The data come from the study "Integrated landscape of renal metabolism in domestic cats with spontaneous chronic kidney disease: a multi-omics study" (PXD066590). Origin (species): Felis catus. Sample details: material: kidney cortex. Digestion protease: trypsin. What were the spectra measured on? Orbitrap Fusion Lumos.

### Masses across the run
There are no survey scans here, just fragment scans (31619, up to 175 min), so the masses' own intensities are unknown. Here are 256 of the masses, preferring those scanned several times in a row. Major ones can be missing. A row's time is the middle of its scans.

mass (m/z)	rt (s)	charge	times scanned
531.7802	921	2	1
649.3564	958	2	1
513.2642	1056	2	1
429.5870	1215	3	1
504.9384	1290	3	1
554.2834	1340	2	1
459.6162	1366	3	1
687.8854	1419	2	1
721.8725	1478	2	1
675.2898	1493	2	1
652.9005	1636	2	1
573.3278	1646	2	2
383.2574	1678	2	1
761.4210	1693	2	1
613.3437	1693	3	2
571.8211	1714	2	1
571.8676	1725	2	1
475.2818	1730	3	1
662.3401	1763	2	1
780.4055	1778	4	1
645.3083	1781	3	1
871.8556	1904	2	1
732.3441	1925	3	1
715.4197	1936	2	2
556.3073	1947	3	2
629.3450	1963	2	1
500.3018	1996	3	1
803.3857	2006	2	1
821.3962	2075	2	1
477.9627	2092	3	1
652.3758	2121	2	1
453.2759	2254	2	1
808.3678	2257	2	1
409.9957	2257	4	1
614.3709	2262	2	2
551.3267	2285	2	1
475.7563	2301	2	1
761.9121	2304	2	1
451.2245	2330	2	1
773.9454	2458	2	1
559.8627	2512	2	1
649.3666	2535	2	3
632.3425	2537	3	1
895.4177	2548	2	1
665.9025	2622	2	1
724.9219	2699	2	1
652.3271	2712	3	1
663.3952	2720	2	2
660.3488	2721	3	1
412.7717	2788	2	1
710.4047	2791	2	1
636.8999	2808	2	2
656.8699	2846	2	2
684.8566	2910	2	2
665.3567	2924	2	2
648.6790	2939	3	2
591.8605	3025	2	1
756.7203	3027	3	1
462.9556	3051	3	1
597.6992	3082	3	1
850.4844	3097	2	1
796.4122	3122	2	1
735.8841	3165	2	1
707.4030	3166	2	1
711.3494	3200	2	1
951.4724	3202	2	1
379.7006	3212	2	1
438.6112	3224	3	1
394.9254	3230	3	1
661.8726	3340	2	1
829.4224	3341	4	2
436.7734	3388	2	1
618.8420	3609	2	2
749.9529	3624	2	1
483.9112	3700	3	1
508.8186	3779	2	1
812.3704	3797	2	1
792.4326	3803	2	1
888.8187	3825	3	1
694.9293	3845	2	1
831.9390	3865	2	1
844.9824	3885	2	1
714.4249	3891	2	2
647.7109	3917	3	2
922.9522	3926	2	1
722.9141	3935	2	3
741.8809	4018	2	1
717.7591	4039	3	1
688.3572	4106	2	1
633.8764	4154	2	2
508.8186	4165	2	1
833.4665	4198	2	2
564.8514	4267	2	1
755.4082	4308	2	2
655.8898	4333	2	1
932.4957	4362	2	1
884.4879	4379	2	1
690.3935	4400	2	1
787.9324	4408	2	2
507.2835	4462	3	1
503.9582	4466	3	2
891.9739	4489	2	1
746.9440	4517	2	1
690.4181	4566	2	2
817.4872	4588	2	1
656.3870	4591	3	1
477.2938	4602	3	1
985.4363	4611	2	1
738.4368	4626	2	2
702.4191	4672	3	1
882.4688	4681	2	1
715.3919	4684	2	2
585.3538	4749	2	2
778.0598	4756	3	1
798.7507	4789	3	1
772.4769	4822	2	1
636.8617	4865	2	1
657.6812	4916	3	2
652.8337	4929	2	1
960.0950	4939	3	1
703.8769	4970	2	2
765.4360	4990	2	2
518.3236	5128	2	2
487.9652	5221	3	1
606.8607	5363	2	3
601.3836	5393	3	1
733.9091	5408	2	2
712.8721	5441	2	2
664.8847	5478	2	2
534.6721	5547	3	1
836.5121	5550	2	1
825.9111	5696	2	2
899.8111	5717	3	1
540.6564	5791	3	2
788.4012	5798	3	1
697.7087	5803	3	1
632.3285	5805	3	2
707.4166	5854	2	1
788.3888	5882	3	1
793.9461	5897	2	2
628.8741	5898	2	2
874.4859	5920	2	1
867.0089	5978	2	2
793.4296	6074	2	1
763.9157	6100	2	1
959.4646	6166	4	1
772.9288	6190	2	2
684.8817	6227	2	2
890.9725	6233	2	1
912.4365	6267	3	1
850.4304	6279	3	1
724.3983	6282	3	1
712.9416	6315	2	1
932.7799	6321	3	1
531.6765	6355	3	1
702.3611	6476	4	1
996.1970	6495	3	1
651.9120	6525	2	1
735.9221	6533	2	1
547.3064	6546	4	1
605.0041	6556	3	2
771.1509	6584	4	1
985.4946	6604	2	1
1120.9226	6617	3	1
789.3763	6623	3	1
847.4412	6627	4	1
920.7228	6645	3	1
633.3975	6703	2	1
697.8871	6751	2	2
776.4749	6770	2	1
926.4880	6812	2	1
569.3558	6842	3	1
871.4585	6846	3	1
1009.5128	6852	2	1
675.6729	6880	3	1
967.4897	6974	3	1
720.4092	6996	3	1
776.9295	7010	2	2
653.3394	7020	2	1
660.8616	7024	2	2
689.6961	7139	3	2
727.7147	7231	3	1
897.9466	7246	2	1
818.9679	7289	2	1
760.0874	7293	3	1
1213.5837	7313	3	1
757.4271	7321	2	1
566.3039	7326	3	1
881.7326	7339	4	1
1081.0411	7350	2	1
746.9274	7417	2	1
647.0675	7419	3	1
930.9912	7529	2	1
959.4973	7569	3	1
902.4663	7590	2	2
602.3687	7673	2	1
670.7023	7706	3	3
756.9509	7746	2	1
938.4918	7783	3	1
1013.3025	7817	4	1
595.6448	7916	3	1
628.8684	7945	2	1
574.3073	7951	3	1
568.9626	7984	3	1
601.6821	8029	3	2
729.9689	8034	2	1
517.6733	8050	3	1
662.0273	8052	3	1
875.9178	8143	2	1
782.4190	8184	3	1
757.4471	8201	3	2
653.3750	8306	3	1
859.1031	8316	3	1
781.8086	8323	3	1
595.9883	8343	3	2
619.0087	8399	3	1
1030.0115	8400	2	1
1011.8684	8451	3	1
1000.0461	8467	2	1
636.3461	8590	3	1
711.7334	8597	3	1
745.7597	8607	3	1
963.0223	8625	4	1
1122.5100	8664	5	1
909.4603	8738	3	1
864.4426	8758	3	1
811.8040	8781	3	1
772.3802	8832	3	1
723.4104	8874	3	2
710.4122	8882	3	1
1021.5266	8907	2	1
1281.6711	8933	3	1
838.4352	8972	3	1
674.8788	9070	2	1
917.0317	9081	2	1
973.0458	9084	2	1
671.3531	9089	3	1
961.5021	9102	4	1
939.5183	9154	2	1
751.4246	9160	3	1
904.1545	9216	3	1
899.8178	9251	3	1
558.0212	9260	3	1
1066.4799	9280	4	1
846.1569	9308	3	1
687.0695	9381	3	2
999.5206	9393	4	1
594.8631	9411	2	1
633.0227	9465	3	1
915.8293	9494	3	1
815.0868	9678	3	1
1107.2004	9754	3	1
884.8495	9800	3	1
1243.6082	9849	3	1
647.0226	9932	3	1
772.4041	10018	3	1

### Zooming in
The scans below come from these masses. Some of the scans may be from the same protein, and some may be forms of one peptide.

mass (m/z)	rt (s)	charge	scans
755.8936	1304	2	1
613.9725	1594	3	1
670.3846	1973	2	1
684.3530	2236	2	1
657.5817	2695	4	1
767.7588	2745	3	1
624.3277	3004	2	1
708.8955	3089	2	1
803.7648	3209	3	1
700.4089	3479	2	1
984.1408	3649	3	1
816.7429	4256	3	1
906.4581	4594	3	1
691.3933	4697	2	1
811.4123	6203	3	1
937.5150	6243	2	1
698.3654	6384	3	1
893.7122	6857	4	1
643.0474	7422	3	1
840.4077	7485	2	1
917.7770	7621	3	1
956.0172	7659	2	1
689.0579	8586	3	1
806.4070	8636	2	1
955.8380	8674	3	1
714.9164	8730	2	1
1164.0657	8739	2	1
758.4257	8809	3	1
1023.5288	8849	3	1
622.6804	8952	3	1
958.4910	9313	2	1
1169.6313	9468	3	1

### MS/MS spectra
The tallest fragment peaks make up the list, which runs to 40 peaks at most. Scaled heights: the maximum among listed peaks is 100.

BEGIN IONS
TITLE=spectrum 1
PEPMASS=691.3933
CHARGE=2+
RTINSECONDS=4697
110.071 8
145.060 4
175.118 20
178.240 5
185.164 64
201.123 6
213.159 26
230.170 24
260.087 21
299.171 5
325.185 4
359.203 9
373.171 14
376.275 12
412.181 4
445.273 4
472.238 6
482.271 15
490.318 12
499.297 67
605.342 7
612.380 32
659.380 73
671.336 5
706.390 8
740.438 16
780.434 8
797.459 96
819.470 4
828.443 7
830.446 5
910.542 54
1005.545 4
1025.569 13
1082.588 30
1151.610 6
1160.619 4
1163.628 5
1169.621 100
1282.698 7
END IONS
Explained peaks: {"int. SG": 145.06, "y1": 175.12, "a2": 185.16, "int. LS": 201.12, "b2": 213.16, "int. SGD": 260.09, "int. LGQ": 299.17, "int. PAGV": 325.19, "int. LSGD": 373.17, "b5": 472.24, "y5-NH3": 482.27, "y5": 499.30, "y6": 612.38, "y7": 740.44, "y8-NH3": 780.43, "y8": 797.46, "y9": 910.54, "y10": 1025.57, "y11": 1082.59, "y12-H2O": 1151.61, "y12": 1169.62, "y13": 1282.70}
Leading candidate: VLSGDLGQLPAGVR
Confidence: 99%
Source protein: phosphoenolpyruvate carboxykinase (GTP) (PCK2, A0ABI7ZXR9)

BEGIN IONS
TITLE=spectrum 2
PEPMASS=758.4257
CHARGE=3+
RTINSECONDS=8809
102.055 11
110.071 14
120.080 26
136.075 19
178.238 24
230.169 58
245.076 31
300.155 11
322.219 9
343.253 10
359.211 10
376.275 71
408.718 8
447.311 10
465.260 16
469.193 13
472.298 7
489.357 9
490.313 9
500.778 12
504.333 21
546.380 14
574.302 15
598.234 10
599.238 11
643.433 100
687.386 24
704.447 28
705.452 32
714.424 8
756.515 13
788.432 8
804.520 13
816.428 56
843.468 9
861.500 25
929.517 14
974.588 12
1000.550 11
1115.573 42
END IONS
Explained peaks: {"immonium E": 102.06, "intact tag": 230.17, "int. LAD": 300.16, "y4^2+": 322.22, "y1": 376.28, "y2": 489.36, "y3": 546.38, "b4": 574.30, "y4": 643.43, "b5": 687.39, "y5": 756.52, "a6": 788.43, "b6": 816.43, "b7": 929.52, "b8": 1000.55, "b9": 1115.57}
Leading candidate: (tmt)-SEGALELADVSSELPGLK(tmt)
Confidence: 99%
Source protein: tRNA (cytosine(34)-C(5))-methyltransferase (KARS1, A0ABI7Y5W9)

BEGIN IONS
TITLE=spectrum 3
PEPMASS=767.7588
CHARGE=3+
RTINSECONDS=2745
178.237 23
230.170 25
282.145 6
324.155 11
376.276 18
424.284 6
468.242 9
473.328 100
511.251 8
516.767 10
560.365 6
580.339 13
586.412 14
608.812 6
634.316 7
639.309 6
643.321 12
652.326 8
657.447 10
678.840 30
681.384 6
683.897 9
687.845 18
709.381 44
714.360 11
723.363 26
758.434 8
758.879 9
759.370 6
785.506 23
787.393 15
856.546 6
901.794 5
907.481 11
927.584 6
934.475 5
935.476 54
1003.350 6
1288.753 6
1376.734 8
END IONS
Explained peaks: {"intact tag": 230.17, "int. PPS": 282.15, "int. PEP": 324.16, "y1": 376.28, "b6^2+": 468.24, "y2": 473.33, "int. PPSSAA": 511.25, "b7^2+": 516.77, "b3": 580.34, "y3": 586.41, "b9^2+": 608.81, "b10-H2O^2+": 643.32, "b10^2+": 652.33, "y4": 657.45, "b11-H2O^2+": 678.84, "a4": 681.38, "y13^2+": 683.90, "b11^2+": 687.85, "b4": 709.38, "b12-H2O^2+": 714.36, "b12^2+": 723.36, "b13^2+": 758.88, "y6": 785.51, "b14^2+": 787.39, "y7": 856.55, "a6": 907.48, "y8": 927.58, "b6": 935.48}
Leading candidate: (tmt)-VNHEPEPPSSAAAGAALPK(tmt)
Confidence: 99%
Source protein: Bridging integrator 1 (BIN1, A0ABI7YY02)

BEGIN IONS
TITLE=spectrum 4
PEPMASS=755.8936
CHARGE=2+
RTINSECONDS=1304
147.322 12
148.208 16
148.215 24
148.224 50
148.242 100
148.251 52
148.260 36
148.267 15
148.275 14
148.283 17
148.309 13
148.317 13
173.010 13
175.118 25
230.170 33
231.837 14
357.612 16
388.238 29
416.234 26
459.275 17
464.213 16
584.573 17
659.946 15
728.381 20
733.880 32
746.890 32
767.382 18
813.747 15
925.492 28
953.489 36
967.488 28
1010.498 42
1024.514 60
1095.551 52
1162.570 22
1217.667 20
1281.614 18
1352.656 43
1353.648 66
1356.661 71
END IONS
Explained peaks: {"y1": 175.12, "intact tag": 230.17, "a2": 388.24, "b2": 416.23, "a3": 459.28, "b6": 728.38, "precursor-H2O^2+": 746.89, "b7-H2O": 767.38, "a9": 925.49, "b9": 953.49, "y11": 967.49, "b10": 1010.50, "y12": 1024.51, "y13": 1095.55}
Leading candidate: (tmt)-GEAGPSGPAGPTGAR
Confidence: 99%
Source protein: Collagen type I alpha 1 chain (COL1A1, A0ABI7YWL3)

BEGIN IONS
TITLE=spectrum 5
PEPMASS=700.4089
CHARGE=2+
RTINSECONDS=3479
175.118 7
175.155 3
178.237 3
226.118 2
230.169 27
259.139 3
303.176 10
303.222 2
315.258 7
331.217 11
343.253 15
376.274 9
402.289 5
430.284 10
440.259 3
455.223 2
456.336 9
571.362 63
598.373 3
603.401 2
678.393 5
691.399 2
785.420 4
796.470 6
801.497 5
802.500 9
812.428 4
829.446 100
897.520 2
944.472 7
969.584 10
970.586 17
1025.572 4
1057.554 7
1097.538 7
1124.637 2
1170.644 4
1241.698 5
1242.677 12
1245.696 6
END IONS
Explained peaks: {"y1": 175.12, "int. PQ": 226.12, "intact tag": 230.17, "y2-NH3": 259.14, "a1": 315.26, "b1": 343.25, "int. PQTQ": 455.22, "b2": 456.34, "b3": 571.36, "precursor-H2O^2+": 691.40, "b5": 796.47, "y7-NH3": 812.43, "y7": 829.45, "b6": 897.52, "y8": 944.47, "b7": 1025.57, "y9": 1057.55, "b8": 1124.64}
Leading candidate: (tmt)-LIDPQTQVTR
Confidence: 99%
Source protein: Adaptor protein, phosphotyrosine interacting with PH domain and leucine zipper 1 (APPL1, A0ABI7ZPM7)
Probable second peptide in the scan: (tmt)-TVPAPTNLK(tmt), 2+, precursor 699.94. Ions: y1 376.27, b2 430.28, b4 598.37, y3 603.40, y5 801.50, y7 969.58

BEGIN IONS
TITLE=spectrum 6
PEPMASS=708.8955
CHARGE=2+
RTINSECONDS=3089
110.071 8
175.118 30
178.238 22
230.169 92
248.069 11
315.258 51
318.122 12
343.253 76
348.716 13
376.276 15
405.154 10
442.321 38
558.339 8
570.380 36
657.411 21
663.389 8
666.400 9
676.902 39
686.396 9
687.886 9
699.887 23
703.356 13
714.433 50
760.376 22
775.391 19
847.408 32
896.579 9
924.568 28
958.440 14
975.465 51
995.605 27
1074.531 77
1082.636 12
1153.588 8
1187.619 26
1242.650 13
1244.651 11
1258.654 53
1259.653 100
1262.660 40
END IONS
Explained peaks: {"y1": 175.12, "intact tag": 230.17, "int. SC(cam)": 248.07, "a1": 315.26, "y2-NH3": 318.12, "b1": 343.25, "y3-NH3": 405.15, "b2": 442.32, "b3": 570.38, "b4": 657.41, "precursor-H2O^2+": 699.89, "y6": 703.36, "b5": 714.43, "y7": 760.38, "y8": 847.41, "a7": 896.58, "b7": 924.57, "y9-NH3": 958.44, "y9": 975.47, "b8": 995.61, "y10": 1074.53, "b9": 1082.64}
Leading candidate: (tmt)-LVQSGPLASC(cam)R
Confidence: 99%
Source protein: Beta-glucuronidase (GUSB, O97524)

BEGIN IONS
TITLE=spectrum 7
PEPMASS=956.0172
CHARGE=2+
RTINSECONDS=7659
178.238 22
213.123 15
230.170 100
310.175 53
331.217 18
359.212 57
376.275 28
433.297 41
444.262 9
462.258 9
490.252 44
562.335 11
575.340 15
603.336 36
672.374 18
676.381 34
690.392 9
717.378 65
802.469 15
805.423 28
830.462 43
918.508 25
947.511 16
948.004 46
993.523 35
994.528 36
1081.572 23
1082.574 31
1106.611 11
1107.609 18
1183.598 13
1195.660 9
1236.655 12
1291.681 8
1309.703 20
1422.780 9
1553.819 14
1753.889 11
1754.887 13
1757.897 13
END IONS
Explained peaks: {"intact tag": 230.17, "a1": 331.22, "b1": 359.21, "y1": 376.28, "y2": 433.30, "a2": 462.26, "b2": 490.25, "y3": 562.34, "a3": 575.34, "b3": 603.34, "y4": 676.38, "b4": 717.38, "a5": 802.47, "y5": 805.42, "b5": 830.46, "y6": 918.51, "precursor-NH3^2+": 947.51, "b6": 993.52, "b6 iso1": 994.53, "y7": 1081.57, "y7 iso1": 1082.57, "b7": 1106.61, "y9-NH3": 1291.68}
Leading candidate: (tmt)-EMLNLYIENEGK(tmt)
Confidence: 99%
Source protein: Heat shock 70 kDa protein 4 (HSPA4, A0ABI7ZTF3)

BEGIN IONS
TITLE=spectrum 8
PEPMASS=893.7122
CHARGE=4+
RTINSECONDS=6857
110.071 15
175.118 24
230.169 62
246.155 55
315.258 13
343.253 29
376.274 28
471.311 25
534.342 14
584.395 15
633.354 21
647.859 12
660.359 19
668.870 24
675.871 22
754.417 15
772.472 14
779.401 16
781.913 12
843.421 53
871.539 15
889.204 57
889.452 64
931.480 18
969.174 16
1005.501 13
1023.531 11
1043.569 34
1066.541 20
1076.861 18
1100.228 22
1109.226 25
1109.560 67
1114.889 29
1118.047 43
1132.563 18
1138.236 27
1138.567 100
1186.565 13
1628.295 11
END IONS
Explained peaks: {"immonium H": 110.07, "y1": 175.12, "intact tag": 230.17, "y2": 246.16, "a1": 315.26, "b1": 343.25, "b2": 471.31, "b3": 584.40, "y8^2+": 633.35, "b9-NH3^2+": 660.36, "b9^2+": 668.87, "y10^2+": 754.42, "y6": 779.40, "b11^2+": 781.91, "y18^3+": 843.42, "precursor-NH3^4+": 889.20, "precursor-NH3^4+ iso1": 889.45, "b19^3+": 931.48, "b20^3+": 969.17, "b21^3+": 1023.53, "b7": 1043.57, "y24^3+": 1076.86, "b23^3+": 1109.23, "b23^3+ iso1": 1109.56, "y16^2+": 1118.05}
Leading candidate: (tmt)-LQLLC(cam)GEHRPENEEELEK(tmt)ELYQEAR with an M+1 precursor
Confidence: 99%
Source protein: Metaxin-1 (A0ABI7X0A5)

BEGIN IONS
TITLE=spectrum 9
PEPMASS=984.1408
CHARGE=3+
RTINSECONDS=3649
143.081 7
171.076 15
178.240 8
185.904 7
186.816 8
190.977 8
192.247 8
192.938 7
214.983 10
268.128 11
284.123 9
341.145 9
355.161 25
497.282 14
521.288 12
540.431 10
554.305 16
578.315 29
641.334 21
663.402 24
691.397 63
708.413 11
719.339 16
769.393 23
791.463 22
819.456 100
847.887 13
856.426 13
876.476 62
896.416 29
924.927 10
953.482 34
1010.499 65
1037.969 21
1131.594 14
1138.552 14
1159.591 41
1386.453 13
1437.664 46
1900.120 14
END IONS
Explained peaks: {"int. GP(ox)-CO": 143.08, "int. GP(ox)": 171.08, "int. P(ox)GP": 268.13, "int. GP(ox)P(ox)": 284.12, "int. GP(ox)P(ox)G": 341.15, "int. PP(ox)GS": 355.16, "y5": 497.28, "b3": 521.29, "y6": 554.31, "b4": 578.32, "y7": 641.33, "a5": 663.40, "b5": 691.40, "y16^2+": 719.34, "y9": 769.39, "a6": 791.46, "b6": 819.46, "y19^2+": 847.89, "y10": 856.43, "b7": 876.48, "y20^2+": 896.42, "y21^2+": 924.93, "y11": 953.48, "y12": 1010.50, "y23^2+": 1037.97, "a10": 1131.59, "y13": 1138.55, "b10": 1159.59, "y16": 1437.66}
Leading candidate: (tmt)-GFSGLQGP(ox)P(ox)GPP(ox)GSP(ox)GEQGPSGASGPAGPR
Confidence: 75%
Source protein: Collagen type I alpha 1 chain (COL1A1, A0ABI7YWL3), if the peptide is right

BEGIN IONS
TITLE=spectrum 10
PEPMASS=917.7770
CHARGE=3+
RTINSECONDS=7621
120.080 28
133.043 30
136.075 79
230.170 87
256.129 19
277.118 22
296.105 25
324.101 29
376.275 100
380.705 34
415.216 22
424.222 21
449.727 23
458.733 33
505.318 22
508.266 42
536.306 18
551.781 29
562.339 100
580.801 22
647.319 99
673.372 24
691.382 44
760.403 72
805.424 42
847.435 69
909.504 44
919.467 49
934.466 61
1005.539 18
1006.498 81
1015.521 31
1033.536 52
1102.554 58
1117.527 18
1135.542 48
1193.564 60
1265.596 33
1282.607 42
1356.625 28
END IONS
Explained peaks: {"immonium F": 120.08, "immonium C(cam)": 133.04, "immonium Y": 136.08, "intact tag": 230.17, "int. FE": 277.12, "int. C(cam)Y-CO": 296.11, "int. C(cam)Y": 324.10, "y1": 376.28, "int. YIF": 424.22, "y2": 505.32, "y3": 562.34, "b4": 647.32, "y4-H2O": 673.37, "y4": 691.38, "b5": 760.40, "y5": 805.42, "b6": 847.44, "y6": 919.47, "b7": 934.47, "a8": 1005.54, "y7": 1006.50, "b8-H2O": 1015.52, "b8": 1033.54, "y8-H2O": 1117.53, "y8": 1135.54, "b9": 1193.56, "y9": 1282.61, "b10": 1356.63}
Leading candidate: (tmt)-SESNLSSVC(cam)YIFESNNEGEK(tmt)
Confidence: 99%
Source protein: Adaptor protein, phosphotyrosine interacting with PH domain and leucine zipper 1 (APPL1, A0ABI7ZPM7)

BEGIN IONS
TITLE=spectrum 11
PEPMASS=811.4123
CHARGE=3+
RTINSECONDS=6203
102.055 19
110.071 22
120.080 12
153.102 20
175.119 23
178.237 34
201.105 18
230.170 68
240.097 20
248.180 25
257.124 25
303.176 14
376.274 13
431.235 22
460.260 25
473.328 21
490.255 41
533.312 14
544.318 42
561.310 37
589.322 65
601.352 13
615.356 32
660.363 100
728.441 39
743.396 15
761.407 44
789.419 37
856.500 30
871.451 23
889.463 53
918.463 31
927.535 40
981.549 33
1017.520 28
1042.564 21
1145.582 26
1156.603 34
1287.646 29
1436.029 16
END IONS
Explained peaks: {"immonium E": 102.06, "y1": 175.12, "intact tag": 230.17, "int. QQ": 257.12, "y2": 303.18, "y3": 431.24, "b2": 490.26, "y4": 544.32, "b3": 589.32, "y5": 615.36, "b4": 660.36, "y6": 728.44, "b5-H2O": 743.40, "b5": 761.41, "y7": 856.50, "b6-H2O": 871.45, "b6": 889.46, "y8": 927.54, "b7": 1017.52, "y9": 1042.56, "b8": 1145.58, "y10": 1156.60, "y11": 1287.65}
Leading candidate: (tmt)-EMVATQQQMNDAQLALQQR
Confidence: 99%
Source protein: NADH dehydrogenase [ubiquinone] 1 beta subcomplex subunit 7 (NDUFB7, A0ABI8AS26)

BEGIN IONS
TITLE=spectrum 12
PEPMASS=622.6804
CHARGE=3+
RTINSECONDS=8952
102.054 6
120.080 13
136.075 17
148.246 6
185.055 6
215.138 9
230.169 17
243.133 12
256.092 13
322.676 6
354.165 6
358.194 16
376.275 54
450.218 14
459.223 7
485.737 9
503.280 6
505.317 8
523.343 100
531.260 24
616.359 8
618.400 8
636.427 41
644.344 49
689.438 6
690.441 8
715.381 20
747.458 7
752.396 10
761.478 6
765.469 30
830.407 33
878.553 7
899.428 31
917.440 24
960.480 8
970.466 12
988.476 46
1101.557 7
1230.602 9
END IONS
Explained peaks: {"immonium E": 102.05, "immonium F": 120.08, "int. EL-CO": 215.14, "intact tag": 230.17, "int. EL": 243.13, "y1": 376.28, "y2": 523.34, "b3": 531.26, "y3": 636.43, "b4": 644.34, "b5": 715.38, "y4-H2O": 747.46, "y4": 765.47, "b6": 830.41, "y5": 878.55, "b7-H2O": 899.43, "b7": 917.44, "a8": 960.48, "b8-H2O": 970.47, "b8": 988.48, "b9": 1101.56, "b10": 1230.60}
Leading candidate: (tmt)-GDELADSALEIFK(tmt)
Confidence: 99%
Source protein: Transforming growth factor-beta-induced protein ig-h3 (TGFBI, A0ABI7XVU6)

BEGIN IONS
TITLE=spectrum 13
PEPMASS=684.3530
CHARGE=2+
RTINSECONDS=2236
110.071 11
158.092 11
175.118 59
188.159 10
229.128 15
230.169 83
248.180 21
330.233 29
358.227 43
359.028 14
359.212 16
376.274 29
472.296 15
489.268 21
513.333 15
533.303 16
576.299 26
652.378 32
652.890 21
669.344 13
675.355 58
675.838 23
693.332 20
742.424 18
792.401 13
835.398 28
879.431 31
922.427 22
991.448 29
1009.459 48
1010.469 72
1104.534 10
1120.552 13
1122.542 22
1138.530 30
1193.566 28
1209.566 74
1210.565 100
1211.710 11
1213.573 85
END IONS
Explained peaks: {"y1-NH3": 158.09, "y1": 175.12, "y2-NH3": 229.13, "intact tag": 230.17, "a1": 330.23, "b1": 358.23, "b2": 489.27, "y5": 533.30, "b3": 576.30, "precursor-NH3^2+": 675.84, "y6": 693.33, "y7": 792.40, "b5": 835.40, "y8": 879.43, "b6": 922.43, "b7-H2O": 991.45, "b7": 1009.46, "y9": 1010.47, "b8-H2O": 1104.53, "b8": 1122.54}
Leading candidate: (tmt)-QMSVC(cam)SSLAR
Confidence: 99%
Source protein: 3'(2'),5'-bisphosphate nucleotidase 1 (BPNT1, A0ABI7W311)

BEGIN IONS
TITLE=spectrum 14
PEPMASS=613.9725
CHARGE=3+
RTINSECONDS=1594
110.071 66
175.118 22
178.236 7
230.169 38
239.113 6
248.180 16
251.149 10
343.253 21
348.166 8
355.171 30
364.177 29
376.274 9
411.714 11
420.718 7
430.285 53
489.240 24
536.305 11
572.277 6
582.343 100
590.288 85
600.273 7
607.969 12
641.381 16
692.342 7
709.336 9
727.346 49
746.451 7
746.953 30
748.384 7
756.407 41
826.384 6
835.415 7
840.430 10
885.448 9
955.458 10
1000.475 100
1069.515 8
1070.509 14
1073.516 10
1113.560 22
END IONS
Explained peaks: {"immonium H": 110.07, "y1": 175.12, "intact tag": 230.17, "int. HT": 239.11, "int. IH": 251.15, "b1": 343.25, "y6-H2O^2+": 355.17, "y6^2+": 364.18, "y7-H2O^2+": 411.71, "y7^2+": 420.72, "b2": 430.29, "y4": 489.24, "y5-H2O": 572.28, "y5": 590.29, "precursor-H2O^3+": 607.97, "b4": 641.38, "y6-H2O": 709.34, "y6": 727.35, "b5": 756.41, "y7": 840.43, "b6": 885.45, "y8": 955.46, "b7": 1000.48, "b8": 1113.56}
Leading candidate: (tmt)-LSPNDEDIHTANER
Confidence: 99%
Source protein: Argininosuccinate lyase (ASL, A0ABI7XTX6)

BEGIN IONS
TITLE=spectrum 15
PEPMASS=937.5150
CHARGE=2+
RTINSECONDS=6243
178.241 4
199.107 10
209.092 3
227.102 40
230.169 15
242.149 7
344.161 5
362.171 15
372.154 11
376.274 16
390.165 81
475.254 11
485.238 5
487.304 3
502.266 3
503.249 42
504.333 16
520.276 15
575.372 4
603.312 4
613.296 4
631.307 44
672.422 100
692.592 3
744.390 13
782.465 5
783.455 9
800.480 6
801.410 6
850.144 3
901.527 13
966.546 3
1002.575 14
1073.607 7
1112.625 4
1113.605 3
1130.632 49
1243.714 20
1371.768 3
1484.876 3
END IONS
Explained peaks: {"intact tag": 230.17, "b5": 744.39, "b6": 801.41, "y9": 1073.61, "y10-H2O": 1112.63, "y10-NH3": 1113.61, "y10": 1130.63}
Leading candidate: (tmt)-C(cam)PGLSGRLGRSESLR
Confidence: 35%
Alternatives: (tmt)-C(cam)PGSLGRLGRSESLR, 10%
Source protein: Rho guanine nucleotide exchange factor 1 (ARHGEF1, A0ABI7ZHQ3), if the peptide is right

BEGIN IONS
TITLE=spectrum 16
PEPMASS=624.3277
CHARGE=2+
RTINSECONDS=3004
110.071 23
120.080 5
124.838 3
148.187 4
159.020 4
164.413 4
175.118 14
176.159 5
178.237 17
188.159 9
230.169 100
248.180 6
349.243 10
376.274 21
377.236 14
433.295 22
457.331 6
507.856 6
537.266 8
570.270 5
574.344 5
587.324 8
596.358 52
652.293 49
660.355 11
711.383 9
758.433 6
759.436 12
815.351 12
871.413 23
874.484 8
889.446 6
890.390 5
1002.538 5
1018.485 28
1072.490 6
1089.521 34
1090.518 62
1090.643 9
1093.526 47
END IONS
Explained peaks: no assignments
Leading candidate: unassigned

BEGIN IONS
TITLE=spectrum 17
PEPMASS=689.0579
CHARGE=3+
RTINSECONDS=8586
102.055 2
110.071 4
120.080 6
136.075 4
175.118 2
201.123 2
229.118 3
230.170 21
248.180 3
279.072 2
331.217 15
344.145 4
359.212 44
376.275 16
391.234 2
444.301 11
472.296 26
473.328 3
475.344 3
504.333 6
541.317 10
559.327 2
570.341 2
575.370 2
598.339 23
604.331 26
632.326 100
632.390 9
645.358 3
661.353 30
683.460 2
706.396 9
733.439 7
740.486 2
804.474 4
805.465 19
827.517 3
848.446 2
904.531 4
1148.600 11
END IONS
Explained peaks: {"immonium E": 102.06, "immonium F": 120.08, "intact tag": 230.17, "int. VED": 344.15, "y1": 376.28, "a2": 444.30, "b2": 472.30, "y2": 504.33, "b3-H2O": 541.32, "b3": 559.33, "y3": 575.37, "y4": 632.39, "b4": 706.40, "y5": 733.44, "y6": 804.47, "b5": 805.47, "b6": 904.53, "b8": 1148.60}
Leading candidate: (tmt)-IESFVVEDIATGAQK(tmt)
Confidence: 98%
Source protein: RNA helicase (DNAI3, A0ABI7X8E1)

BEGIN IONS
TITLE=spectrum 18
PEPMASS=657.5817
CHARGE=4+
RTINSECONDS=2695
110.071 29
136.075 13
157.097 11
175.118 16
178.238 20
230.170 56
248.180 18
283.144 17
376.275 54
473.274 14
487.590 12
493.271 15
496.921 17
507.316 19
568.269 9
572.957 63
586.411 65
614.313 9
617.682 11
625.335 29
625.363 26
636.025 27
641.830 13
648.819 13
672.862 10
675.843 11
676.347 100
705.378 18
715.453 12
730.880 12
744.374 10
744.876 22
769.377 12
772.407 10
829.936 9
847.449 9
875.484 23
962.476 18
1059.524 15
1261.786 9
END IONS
Explained peaks: {"immonium H": 110.07, "immonium Y": 136.08, "intact tag": 230.17, "y1": 376.28, "b4^2+": 473.27, "b8^3+": 496.92, "y2": 507.32, "b10^3+": 572.96, "b7^2+": 676.35, "y4-CH4SO": 705.38, "b8^2+": 744.88, "y4": 769.38, "y6-CH4SO": 847.45, "y7-CH4SO": 962.48}
Leading candidate: (tmt)-NK(tmt)EDQYDHLDAADM(ox)MK(tmt)
Confidence: 85%
Source protein: Heat shock 70 kDa protein 4 (HSPA4, A0ABI7ZTF3)

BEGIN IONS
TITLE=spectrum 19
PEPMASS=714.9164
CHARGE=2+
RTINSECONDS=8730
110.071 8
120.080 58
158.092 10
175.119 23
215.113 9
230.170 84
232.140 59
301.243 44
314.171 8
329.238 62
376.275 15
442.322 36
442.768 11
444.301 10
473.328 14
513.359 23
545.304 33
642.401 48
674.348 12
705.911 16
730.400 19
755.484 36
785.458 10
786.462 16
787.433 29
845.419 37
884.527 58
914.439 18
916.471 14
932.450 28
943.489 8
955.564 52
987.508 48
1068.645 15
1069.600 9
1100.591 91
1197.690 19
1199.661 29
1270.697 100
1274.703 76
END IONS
Explained peaks: {"y1-NH3": 158.09, "y1": 175.12, "y2-NH3": 215.11, "intact tag": 230.17, "y2": 232.14, "a1": 301.24, "int. LAE": 314.17, "b1": 329.24, "b2": 442.32, "b3": 513.36, "y5": 545.30, "b4": 642.40, "y6": 674.35, "precursor-H2O^2+": 705.91, "b5": 755.48, "y7": 787.43, "b6": 884.53, "y8": 916.47, "b7": 955.56, "y9": 987.51, "b8": 1068.65, "y10": 1100.59, "b9": 1197.69}
Leading candidate: (tmt)-VLAELEALEGR
Confidence: 99%
Source protein: phosphoenolpyruvate carboxykinase (GTP) (PCK2, A0ABI7ZXR9)

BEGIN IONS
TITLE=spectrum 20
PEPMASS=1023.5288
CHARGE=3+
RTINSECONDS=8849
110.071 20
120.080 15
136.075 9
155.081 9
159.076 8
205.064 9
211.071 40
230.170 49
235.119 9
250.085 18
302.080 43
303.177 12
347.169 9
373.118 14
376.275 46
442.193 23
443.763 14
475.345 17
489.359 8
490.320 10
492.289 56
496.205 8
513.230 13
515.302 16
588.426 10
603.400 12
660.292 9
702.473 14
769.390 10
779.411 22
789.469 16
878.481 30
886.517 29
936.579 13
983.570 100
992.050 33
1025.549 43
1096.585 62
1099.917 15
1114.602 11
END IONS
Explained peaks: {"immonium F": 120.08, "immonium Y": 136.08, "int. PG": 155.08, "intact tag": 230.17, "int. AFQ": 347.17, "y1": 376.28, "int. PTNE": 442.19, "y6^2+": 443.76, "y2": 490.32, "y7^2+": 492.29, "int. PTNEA": 513.23, "b3": 515.30, "y3": 603.40, "b5": 779.41, "y5": 789.47, "b6": 878.48, "y6": 886.52, "y7": 983.57, "b7": 1025.55, "b8": 1096.59, "y8": 1114.60}
Leading candidate: (tmt)-EGVYTVFAPTNEAFQAMPPGELNK(tmt)
Confidence: 99%
Source protein: Transforming growth factor-beta-induced protein ig-h3 (TGFBI, A0ABI7XVU6)

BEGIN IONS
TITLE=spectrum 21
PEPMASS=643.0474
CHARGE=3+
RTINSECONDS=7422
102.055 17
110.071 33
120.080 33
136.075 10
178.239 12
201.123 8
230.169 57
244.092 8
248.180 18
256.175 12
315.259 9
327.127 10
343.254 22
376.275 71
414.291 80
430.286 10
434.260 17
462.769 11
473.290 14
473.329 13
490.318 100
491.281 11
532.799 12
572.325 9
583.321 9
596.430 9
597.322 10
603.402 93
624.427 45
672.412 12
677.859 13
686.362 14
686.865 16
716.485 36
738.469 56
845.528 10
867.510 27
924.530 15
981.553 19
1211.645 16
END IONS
Explained peaks: {"immonium E": 102.06, "intact tag": 230.17, "int. NE": 244.09, "a1": 315.26, "b1": 343.25, "y1": 376.28, "b2": 414.29, "y2-NH3": 473.29, "y2": 490.32, "a4": 596.43, "y3": 603.40, "b4": 624.43, "y4": 716.49, "b5": 738.47, "y5": 845.53, "b6": 867.51, "b7": 924.53, "b8": 981.55, "b10": 1211.65}
Leading candidate: (tmt)-LAPLNEGGTELLNK(tmt)
Confidence: 99%
Source protein: Leucine zipper transcription factor-like protein 1 (LZTFL1, A0ABI7ZAG7)

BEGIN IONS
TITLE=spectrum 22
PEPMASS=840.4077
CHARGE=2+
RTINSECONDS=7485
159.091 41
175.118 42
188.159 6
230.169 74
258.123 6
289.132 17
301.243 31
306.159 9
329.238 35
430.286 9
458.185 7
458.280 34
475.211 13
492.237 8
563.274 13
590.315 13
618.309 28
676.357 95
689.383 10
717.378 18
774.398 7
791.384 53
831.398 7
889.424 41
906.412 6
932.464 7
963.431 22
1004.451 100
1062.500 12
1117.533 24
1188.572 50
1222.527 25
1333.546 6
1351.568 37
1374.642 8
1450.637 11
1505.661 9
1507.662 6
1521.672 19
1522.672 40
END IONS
Explained peaks: {"immonium W": 159.09, "y1": 175.12, "intact tag": 230.17, "int. AW": 258.12, "y2-NH3": 289.13, "a1": 301.24, "y2": 306.16, "b1": 329.24, "a2": 430.29, "b2": 458.28, "y3-NH3": 475.21, "y3": 492.24, "y4": 563.27, "a3": 590.32, "b3": 618.31, "y5": 676.36, "a4": 689.38, "b4": 717.38, "b5": 774.40, "y6": 791.38, "precursor-H2O^2+": 831.40, "b6": 889.42, "y7": 906.41, "y8": 963.43, "b7": 1004.45, "y9": 1062.50, "b8": 1117.53, "b9": 1188.57, "y10": 1222.53, "y11": 1351.57, "b10": 1374.64}
Leading candidate: (tmt)-VEC(cam)VGDDIAWMR
Confidence: 99%
Source protein: phosphoenolpyruvate carboxykinase (GTP) (PCK2, A0ABI7ZXR9)

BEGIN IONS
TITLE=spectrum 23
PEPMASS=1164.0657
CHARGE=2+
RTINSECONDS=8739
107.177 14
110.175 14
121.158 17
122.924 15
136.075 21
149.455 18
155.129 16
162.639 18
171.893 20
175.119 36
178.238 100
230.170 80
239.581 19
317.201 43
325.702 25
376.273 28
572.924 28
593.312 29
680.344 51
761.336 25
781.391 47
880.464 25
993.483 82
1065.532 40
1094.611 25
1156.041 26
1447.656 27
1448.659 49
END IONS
Explained peaks: {"immonium Y": 136.08, "y1": 175.12, "intact tag": 230.17, "b1": 317.20, "b3": 593.31, "b4": 680.34, "b5": 781.39, "b6": 880.46, "y7": 993.48, "b8": 1065.53, "y12": 1447.66}
Leading candidate: (tmt)-SFESTVGQGPDTYIYMFR
Confidence: 90%
Source protein: MRH domain-containing protein (M6PR, A0ABI7ZR65)

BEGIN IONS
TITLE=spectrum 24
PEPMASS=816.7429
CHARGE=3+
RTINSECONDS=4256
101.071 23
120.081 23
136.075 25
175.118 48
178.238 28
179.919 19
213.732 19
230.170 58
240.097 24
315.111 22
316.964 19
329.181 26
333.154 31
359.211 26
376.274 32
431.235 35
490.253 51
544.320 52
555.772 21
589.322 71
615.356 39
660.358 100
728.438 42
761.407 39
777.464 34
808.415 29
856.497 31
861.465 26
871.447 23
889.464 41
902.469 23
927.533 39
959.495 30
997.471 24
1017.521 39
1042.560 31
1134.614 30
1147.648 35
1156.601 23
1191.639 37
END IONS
Against scan 11, this peptide measures about 15.99 Da heavier. Recurring here: scan 11's y3, y4, y5, y6, y7, y8, y9 and y10.
Explained peaks: {"immonium Q": 101.07, "y1": 175.12, "intact tag": 230.17, "b1": 359.21, "y3": 431.24, "b2": 490.25, "y4": 544.32, "b3": 589.32, "y5": 615.36, "b4": 660.36, "y6": 728.44, "b5": 761.41, "y7": 856.50, "a6": 861.47, "b6-H2O": 871.45, "b6": 889.46, "y8": 927.53, "b7": 1017.52, "y9": 1042.56, "y10": 1156.60}
Leading candidate: (tmt)-EMVATQQQM(ox)NDAQLALQQR
Confidence: 99%
Source protein: NADH dehydrogenase [ubiquinone] 1 beta subcomplex subunit 7 (NDUFB7, A0ABI8AS26)

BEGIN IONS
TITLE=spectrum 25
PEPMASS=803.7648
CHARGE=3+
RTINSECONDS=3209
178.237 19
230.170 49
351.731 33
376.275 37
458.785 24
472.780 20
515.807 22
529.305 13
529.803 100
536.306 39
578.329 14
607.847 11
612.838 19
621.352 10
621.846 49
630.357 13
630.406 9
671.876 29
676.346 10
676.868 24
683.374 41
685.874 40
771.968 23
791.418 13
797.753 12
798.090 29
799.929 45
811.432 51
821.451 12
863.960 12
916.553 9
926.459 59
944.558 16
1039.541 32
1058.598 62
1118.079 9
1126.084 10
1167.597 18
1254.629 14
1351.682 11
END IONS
Explained peaks: {"intact tag": 230.17, "b2^2+": 351.73, "y1": 376.28, "b5^2+": 472.78, "b6^2+": 529.80, "y2": 536.31, "b7^2+": 578.33, "b8-H2O^2+": 612.84, "b8^2+": 621.85, "y9^2+": 676.35, "b9-H2O^2+": 676.87, "y3": 683.37, "b9^2+": 685.87, "b11-NH3^2+": 791.42, "precursor-H2O^3+": 797.75, "precursor-NH3^3+": 798.09, "b11^2+": 799.93, "y4": 811.43, "b12^2+": 863.96, "y5": 926.46, "b5": 944.56, "y6": 1039.54, "b6": 1058.60, "y7": 1167.60, "y8": 1254.63, "y9": 1351.68}
Leading candidate: (tmt)-K(tmt)DGGQNPSQLDQFC(cam)K(tmt)
Confidence: 99%
Source protein: Ras-related protein Rab (A0ABI7WV51)

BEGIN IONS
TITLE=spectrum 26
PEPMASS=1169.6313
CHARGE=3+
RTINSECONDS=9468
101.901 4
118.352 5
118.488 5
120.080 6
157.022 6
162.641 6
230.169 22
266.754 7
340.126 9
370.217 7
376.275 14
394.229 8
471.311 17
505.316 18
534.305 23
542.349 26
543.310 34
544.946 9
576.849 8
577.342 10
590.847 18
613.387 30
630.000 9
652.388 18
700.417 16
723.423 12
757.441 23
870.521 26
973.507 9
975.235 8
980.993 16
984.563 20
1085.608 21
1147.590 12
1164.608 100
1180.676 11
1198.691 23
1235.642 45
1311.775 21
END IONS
Explained peaks: {"immonium F": 120.08, "intact tag": 230.17, "y1": 376.28, "b3": 471.31, "y2": 505.32, "b4": 542.35, "b5": 613.39, "y3": 652.39, "b6": 700.42, "y4": 723.42, "b7": 757.44, "b8": 870.52, "b9": 984.56, "b10": 1085.61, "y8-NH3": 1147.59, "y8": 1164.61, "b11-H2O": 1180.68, "b11": 1198.69, "y9": 1235.64, "b12": 1311.78}
Leading candidate: (tmt)-AAVAASGLNTLLEGDGQFTLLAPTNEAFEK(tmt)
Confidence: 99%
Source protein: Transforming growth factor-beta-induced protein ig-h3 (TGFBI, A0ABI7XVU6)

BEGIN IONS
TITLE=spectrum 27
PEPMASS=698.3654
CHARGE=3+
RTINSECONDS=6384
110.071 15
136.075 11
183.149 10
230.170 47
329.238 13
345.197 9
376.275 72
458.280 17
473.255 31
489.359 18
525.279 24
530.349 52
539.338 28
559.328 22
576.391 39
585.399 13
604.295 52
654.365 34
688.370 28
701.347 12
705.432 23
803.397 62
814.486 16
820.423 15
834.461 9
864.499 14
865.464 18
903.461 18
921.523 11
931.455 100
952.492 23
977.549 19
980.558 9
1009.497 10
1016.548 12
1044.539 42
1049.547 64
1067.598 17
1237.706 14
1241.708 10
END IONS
Explained peaks: {"immonium Y": 136.08, "intact tag": 230.17, "y1": 376.28, "b2": 473.26, "y2": 539.34, "b3": 604.30, "y3": 654.37, "b4": 701.35, "y5": 864.50, "y6": 921.52, "b8": 1009.50}
Leading candidate: (tmt)-QDMPPPGGYGPIDYK(tmt)
Confidence: 98%
Source protein: NADH dehydrogenase [ubiquinone] 1 alpha subcomplex subunit 13 (NDUFA13, A0ABI8AER6)

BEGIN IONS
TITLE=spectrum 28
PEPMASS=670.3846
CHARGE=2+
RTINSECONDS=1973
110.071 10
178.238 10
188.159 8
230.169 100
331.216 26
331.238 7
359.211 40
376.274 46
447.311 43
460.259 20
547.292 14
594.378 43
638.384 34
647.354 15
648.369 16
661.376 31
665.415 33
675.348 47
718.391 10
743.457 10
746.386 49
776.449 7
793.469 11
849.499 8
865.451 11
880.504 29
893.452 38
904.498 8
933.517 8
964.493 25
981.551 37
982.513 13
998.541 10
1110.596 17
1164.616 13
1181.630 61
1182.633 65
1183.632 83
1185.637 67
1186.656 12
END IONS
Explained peaks: {"intact tag": 230.17, "a1": 331.22, "b1": 359.21, "y1": 376.27, "y2": 447.31, "b2": 460.26, "b3": 547.29, "y3": 594.38, "a4": 647.35, "precursor-H2O^2+": 661.38, "y4": 665.42, "b4": 675.35, "a5": 718.39, "b5": 746.39, "y5-NH3": 776.45, "y5": 793.47, "y6": 880.50, "b6": 893.45, "b7": 964.49, "y7": 981.55}
Leading candidate: (tmt)-ETSQAFAK(tmt)
Confidence: 99%
Source protein: Lysophosphatidylglycerol acyltransferase 1 (LPGAT1, A0ABI7W739)

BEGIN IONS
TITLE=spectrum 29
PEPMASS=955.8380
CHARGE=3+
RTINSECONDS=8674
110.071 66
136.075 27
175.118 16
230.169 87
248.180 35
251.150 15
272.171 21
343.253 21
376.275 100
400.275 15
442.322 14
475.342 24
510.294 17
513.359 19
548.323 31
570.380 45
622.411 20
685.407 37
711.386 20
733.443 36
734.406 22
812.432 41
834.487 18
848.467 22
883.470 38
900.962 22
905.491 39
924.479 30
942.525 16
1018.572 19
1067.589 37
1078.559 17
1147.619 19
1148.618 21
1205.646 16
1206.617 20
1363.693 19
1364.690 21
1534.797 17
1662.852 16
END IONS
Explained peaks: {"immonium H": 110.07, "immonium Y": 136.08, "intact tag": 230.17, "int. HL": 251.15, "b1": 343.25, "y1": 376.28, "b2": 442.32, "y3": 548.32, "b3": 570.38, "b4": 685.41, "y4": 711.39, "y5": 812.43, "b5": 848.47, "y6": 883.47, "b6": 905.49, "b7": 1018.57, "y8": 1067.59, "b8": 1147.62, "b8 iso1": 1148.62, "b10": 1363.69, "b10 iso1": 1364.69}
Leading candidate: (tmt)-LVQDYGLESEVAQHLAATYGDK(tmt)
Confidence: 99%
Source protein: Glycerol-3-phosphate dehydrogenase, mitochondrial (GPD2, A0ABI7ZWU8)

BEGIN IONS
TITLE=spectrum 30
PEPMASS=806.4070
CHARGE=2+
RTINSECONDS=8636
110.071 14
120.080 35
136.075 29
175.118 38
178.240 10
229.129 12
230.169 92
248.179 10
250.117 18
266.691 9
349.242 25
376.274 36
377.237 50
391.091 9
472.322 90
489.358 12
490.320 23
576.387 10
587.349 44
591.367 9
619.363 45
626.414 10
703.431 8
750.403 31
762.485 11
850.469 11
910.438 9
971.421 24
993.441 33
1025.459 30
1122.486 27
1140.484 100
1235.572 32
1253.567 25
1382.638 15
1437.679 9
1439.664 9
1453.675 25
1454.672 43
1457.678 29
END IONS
Explained peaks: {"immonium F": 120.08, "y1": 175.12, "y2-NH3": 229.13, "intact tag": 230.17, "a1": 349.24, "b1": 377.24, "int. C(cam)DD": 391.09, "y4": 472.32, "b2": 490.32, "y5": 587.35, "a3": 591.37, "b3": 619.36, "b4": 750.40, "b5": 910.44, "y8": 993.44, "b6": 1025.46, "y9": 1122.49, "b7": 1140.48, "y10": 1235.57, "b8": 1253.57, "b10": 1437.68}
Leading candidate: (tmt)-FLEMC(cam)DDLLAR
Confidence: 99%
Source protein: Heat shock 70 kDa protein 4 (HSPA4, A0ABI7ZTF3)

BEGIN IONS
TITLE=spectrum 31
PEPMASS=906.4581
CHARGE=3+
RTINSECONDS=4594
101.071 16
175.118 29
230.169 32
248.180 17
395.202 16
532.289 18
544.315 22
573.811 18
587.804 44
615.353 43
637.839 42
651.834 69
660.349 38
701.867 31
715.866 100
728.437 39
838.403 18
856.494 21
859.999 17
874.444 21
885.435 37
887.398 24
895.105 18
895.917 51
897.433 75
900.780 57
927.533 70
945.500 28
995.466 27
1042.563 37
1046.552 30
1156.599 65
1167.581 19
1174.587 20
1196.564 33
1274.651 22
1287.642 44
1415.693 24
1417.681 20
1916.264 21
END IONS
Against scan 11, this peptide measures about 285.14 Da heavier. The peaks in common include that scan's y4, y5, y6, y7, y8, y9, y10 and y11. Shifted by that mass: scan 11's b4 to 945.50 (b6 here), b5 to 1046.55 (b7 here).
Explained peaks: {"immonium Q": 101.07, "y1": 175.12, "intact tag": 230.17, "y4": 544.32, "b8^2+": 587.80, "y5": 615.35, "b9^2+": 651.83, "b10^2+": 715.87, "y6": 728.44, "b12^2+": 838.40, "y7": 856.49, "b13-NH3^2+": 887.40, "b13^2+": 895.92, "precursor-NH3^3+": 900.78, "y8": 927.53, "b6": 945.50, "b15^2+": 995.47, "y9": 1042.56, "b7": 1046.55, "y10": 1156.60, "y11": 1287.64, "y12": 1415.69}
Leading candidate: (tmt)-EREMVATQQQMNDAQLALQQR
Confidence: 99%
Source protein: NADH dehydrogenase [ubiquinone] 1 beta subcomplex subunit 7 (NDUFB7, A0ABI8AS26)

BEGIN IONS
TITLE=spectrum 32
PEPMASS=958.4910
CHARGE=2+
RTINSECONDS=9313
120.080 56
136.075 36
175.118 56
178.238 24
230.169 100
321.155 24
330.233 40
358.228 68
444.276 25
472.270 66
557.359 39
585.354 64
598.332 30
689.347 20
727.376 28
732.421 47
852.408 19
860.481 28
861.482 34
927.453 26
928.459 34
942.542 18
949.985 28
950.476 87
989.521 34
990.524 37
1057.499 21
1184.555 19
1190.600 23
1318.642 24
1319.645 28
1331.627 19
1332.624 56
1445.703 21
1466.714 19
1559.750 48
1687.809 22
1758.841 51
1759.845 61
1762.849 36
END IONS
Explained peaks: {"immonium F": 120.08, "immonium Y": 136.08, "y1": 175.12, "intact tag": 230.17, "y2-NH3": 321.16, "a1": 330.23, "b1": 358.23, "a2": 444.28, "b2": 472.27, "a3": 557.36, "b3": 585.35, "y4": 598.33, "y5": 727.38, "b4": 732.42, "b5": 860.48, "y7": 927.45, "b6": 989.52, "b6 iso1": 990.52, "y9": 1184.56, "b9": 1318.64, "b9 iso1": 1319.65, "y10": 1331.63}
Leading candidate: (tmt)-QNLFQEAEEFLYR
Confidence: 99%
Source protein: Proteasome activator complex subunit 2 (PSME2, A0ABI7ZZT3)

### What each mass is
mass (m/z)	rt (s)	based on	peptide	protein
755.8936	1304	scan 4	(tmt)-GEAGPSGPAGPTGAR	COL1A1
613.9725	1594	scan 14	(tmt)-LSPNDEDIHTANER	ASL
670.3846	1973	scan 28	(tmt)-ETSQAFAK(tmt)	LPGAT1
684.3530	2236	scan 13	(tmt)-QMSVC(cam)SSLAR	BPNT1
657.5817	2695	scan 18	(tmt)-NK(tmt)EDQYDHLDAADM(ox)MK(tmt)	HSPA4
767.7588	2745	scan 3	(tmt)-VNHEPEPPSSAAAGAALPK(tmt)	BIN1
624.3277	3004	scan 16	unknown	-
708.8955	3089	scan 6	(tmt)-LVQSGPLASC(cam)R	GUSB
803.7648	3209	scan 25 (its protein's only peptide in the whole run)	(tmt)-K(tmt)DGGQNPSQLDQFC(cam)K(tmt)	Ras-related protein Rab (A0ABI7WV51) (rests on one peptide)
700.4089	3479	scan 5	(tmt)-LIDPQTQVTR	APPL1
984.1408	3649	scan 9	(tmt)-GFSGLQGP(ox)P(ox)GPP(ox)GSP(ox)GEQGPSGASGPAGPR (uncertain)	COL1A1, if the peptide is right
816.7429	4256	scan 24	(tmt)-EMVATQQQM(ox)NDAQLALQQR	NDUFB7
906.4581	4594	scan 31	(tmt)-EREMVATQQQMNDAQLALQQR	NDUFB7
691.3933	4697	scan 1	VLSGDLGQLPAGVR	PCK2
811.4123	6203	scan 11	(tmt)-EMVATQQQMNDAQLALQQR	NDUFB7
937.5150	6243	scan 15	(tmt)-C(cam)PGLSGRLGRSESLR (only a guess)	ARHGEF1, if the peptide is right
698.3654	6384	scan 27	(tmt)-QDMPPPGGYGPIDYK(tmt)	NDUFA13
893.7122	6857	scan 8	(tmt)-LQLLC(cam)GEHRPENEEELEK(tmt)ELYQEAR with an M+1 precursor	Metaxin-1 (A0ABI7X0A5)
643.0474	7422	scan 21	(tmt)-LAPLNEGGTELLNK(tmt)	LZTFL1
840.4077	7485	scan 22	(tmt)-VEC(cam)VGDDIAWMR	PCK2
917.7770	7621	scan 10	(tmt)-SESNLSSVC(cam)YIFESNNEGEK(tmt)	APPL1
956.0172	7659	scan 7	(tmt)-EMLNLYIENEGK(tmt)	HSPA4
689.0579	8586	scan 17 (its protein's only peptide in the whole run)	(tmt)-IESFVVEDIATGAQK(tmt)	DNAI3 (rests on one peptide)
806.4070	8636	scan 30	(tmt)-FLEMC(cam)DDLLAR	HSPA4
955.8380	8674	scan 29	(tmt)-LVQDYGLESEVAQHLAATYGDK(tmt)	GPD2
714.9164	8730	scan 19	(tmt)-VLAELEALEGR	PCK2
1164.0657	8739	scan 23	(tmt)-SFESTVGQGPDTYIYMFR	M6PR
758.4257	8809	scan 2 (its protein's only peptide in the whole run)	(tmt)-SEGALELADVSSELPGLK(tmt)	KARS1 (rests on one peptide)
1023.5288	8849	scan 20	(tmt)-EGVYTVFAPTNEAFQAMPPGELNK(tmt)	TGFBI
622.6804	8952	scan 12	(tmt)-GDELADSALEIFK(tmt)	TGFBI
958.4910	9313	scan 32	(tmt)-QNLFQEAEEFLYR	PSME2
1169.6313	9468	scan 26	(tmt)-AAVAASGLNTLLEGDGQFTLLAPTNEAFEK(tmt)	TGFBI

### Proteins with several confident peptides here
- Scans 1, 19 and 22: 3 peptides of phosphoenolpyruvate carboxykinase (GTP) (PCK2, A0ABI7ZXR9). These scans cover residues 32-45, 323-334 and 626-636 of its 640 residues.
- Scans 5 and 10: 2 peptides of Adaptor protein, phosphotyrosine interacting with PH domain and leucine zipper 1 (APPL1, A0ABI7ZPM7). These scans cover residues 553-562 and 594-613 of its 725 residues.
- Scans 7, 18 and 30: 3 peptides of Heat shock 70 kDa protein 4 (HSPA4, A0ABI7ZTF3). These scans cover residues 324-334, 610-621 and 736-751 of its 858 residues.
- Scans 11, 24 and 31: 2 peptides of NADH dehydrogenase [ubiquinone] 1 beta subcomplex subunit 7 (NDUFB7, A0ABI8AS26). These scans cover residues 36-56 of its 128 residues.
- Scans 12, 20 and 26: 3 peptides of Transforming growth factor-beta-induced protein ig-h3 (TGFBI, A0ABI7XVU6). These scans cover residues 258-287, 534-557 and 643-655 of its 687 residues.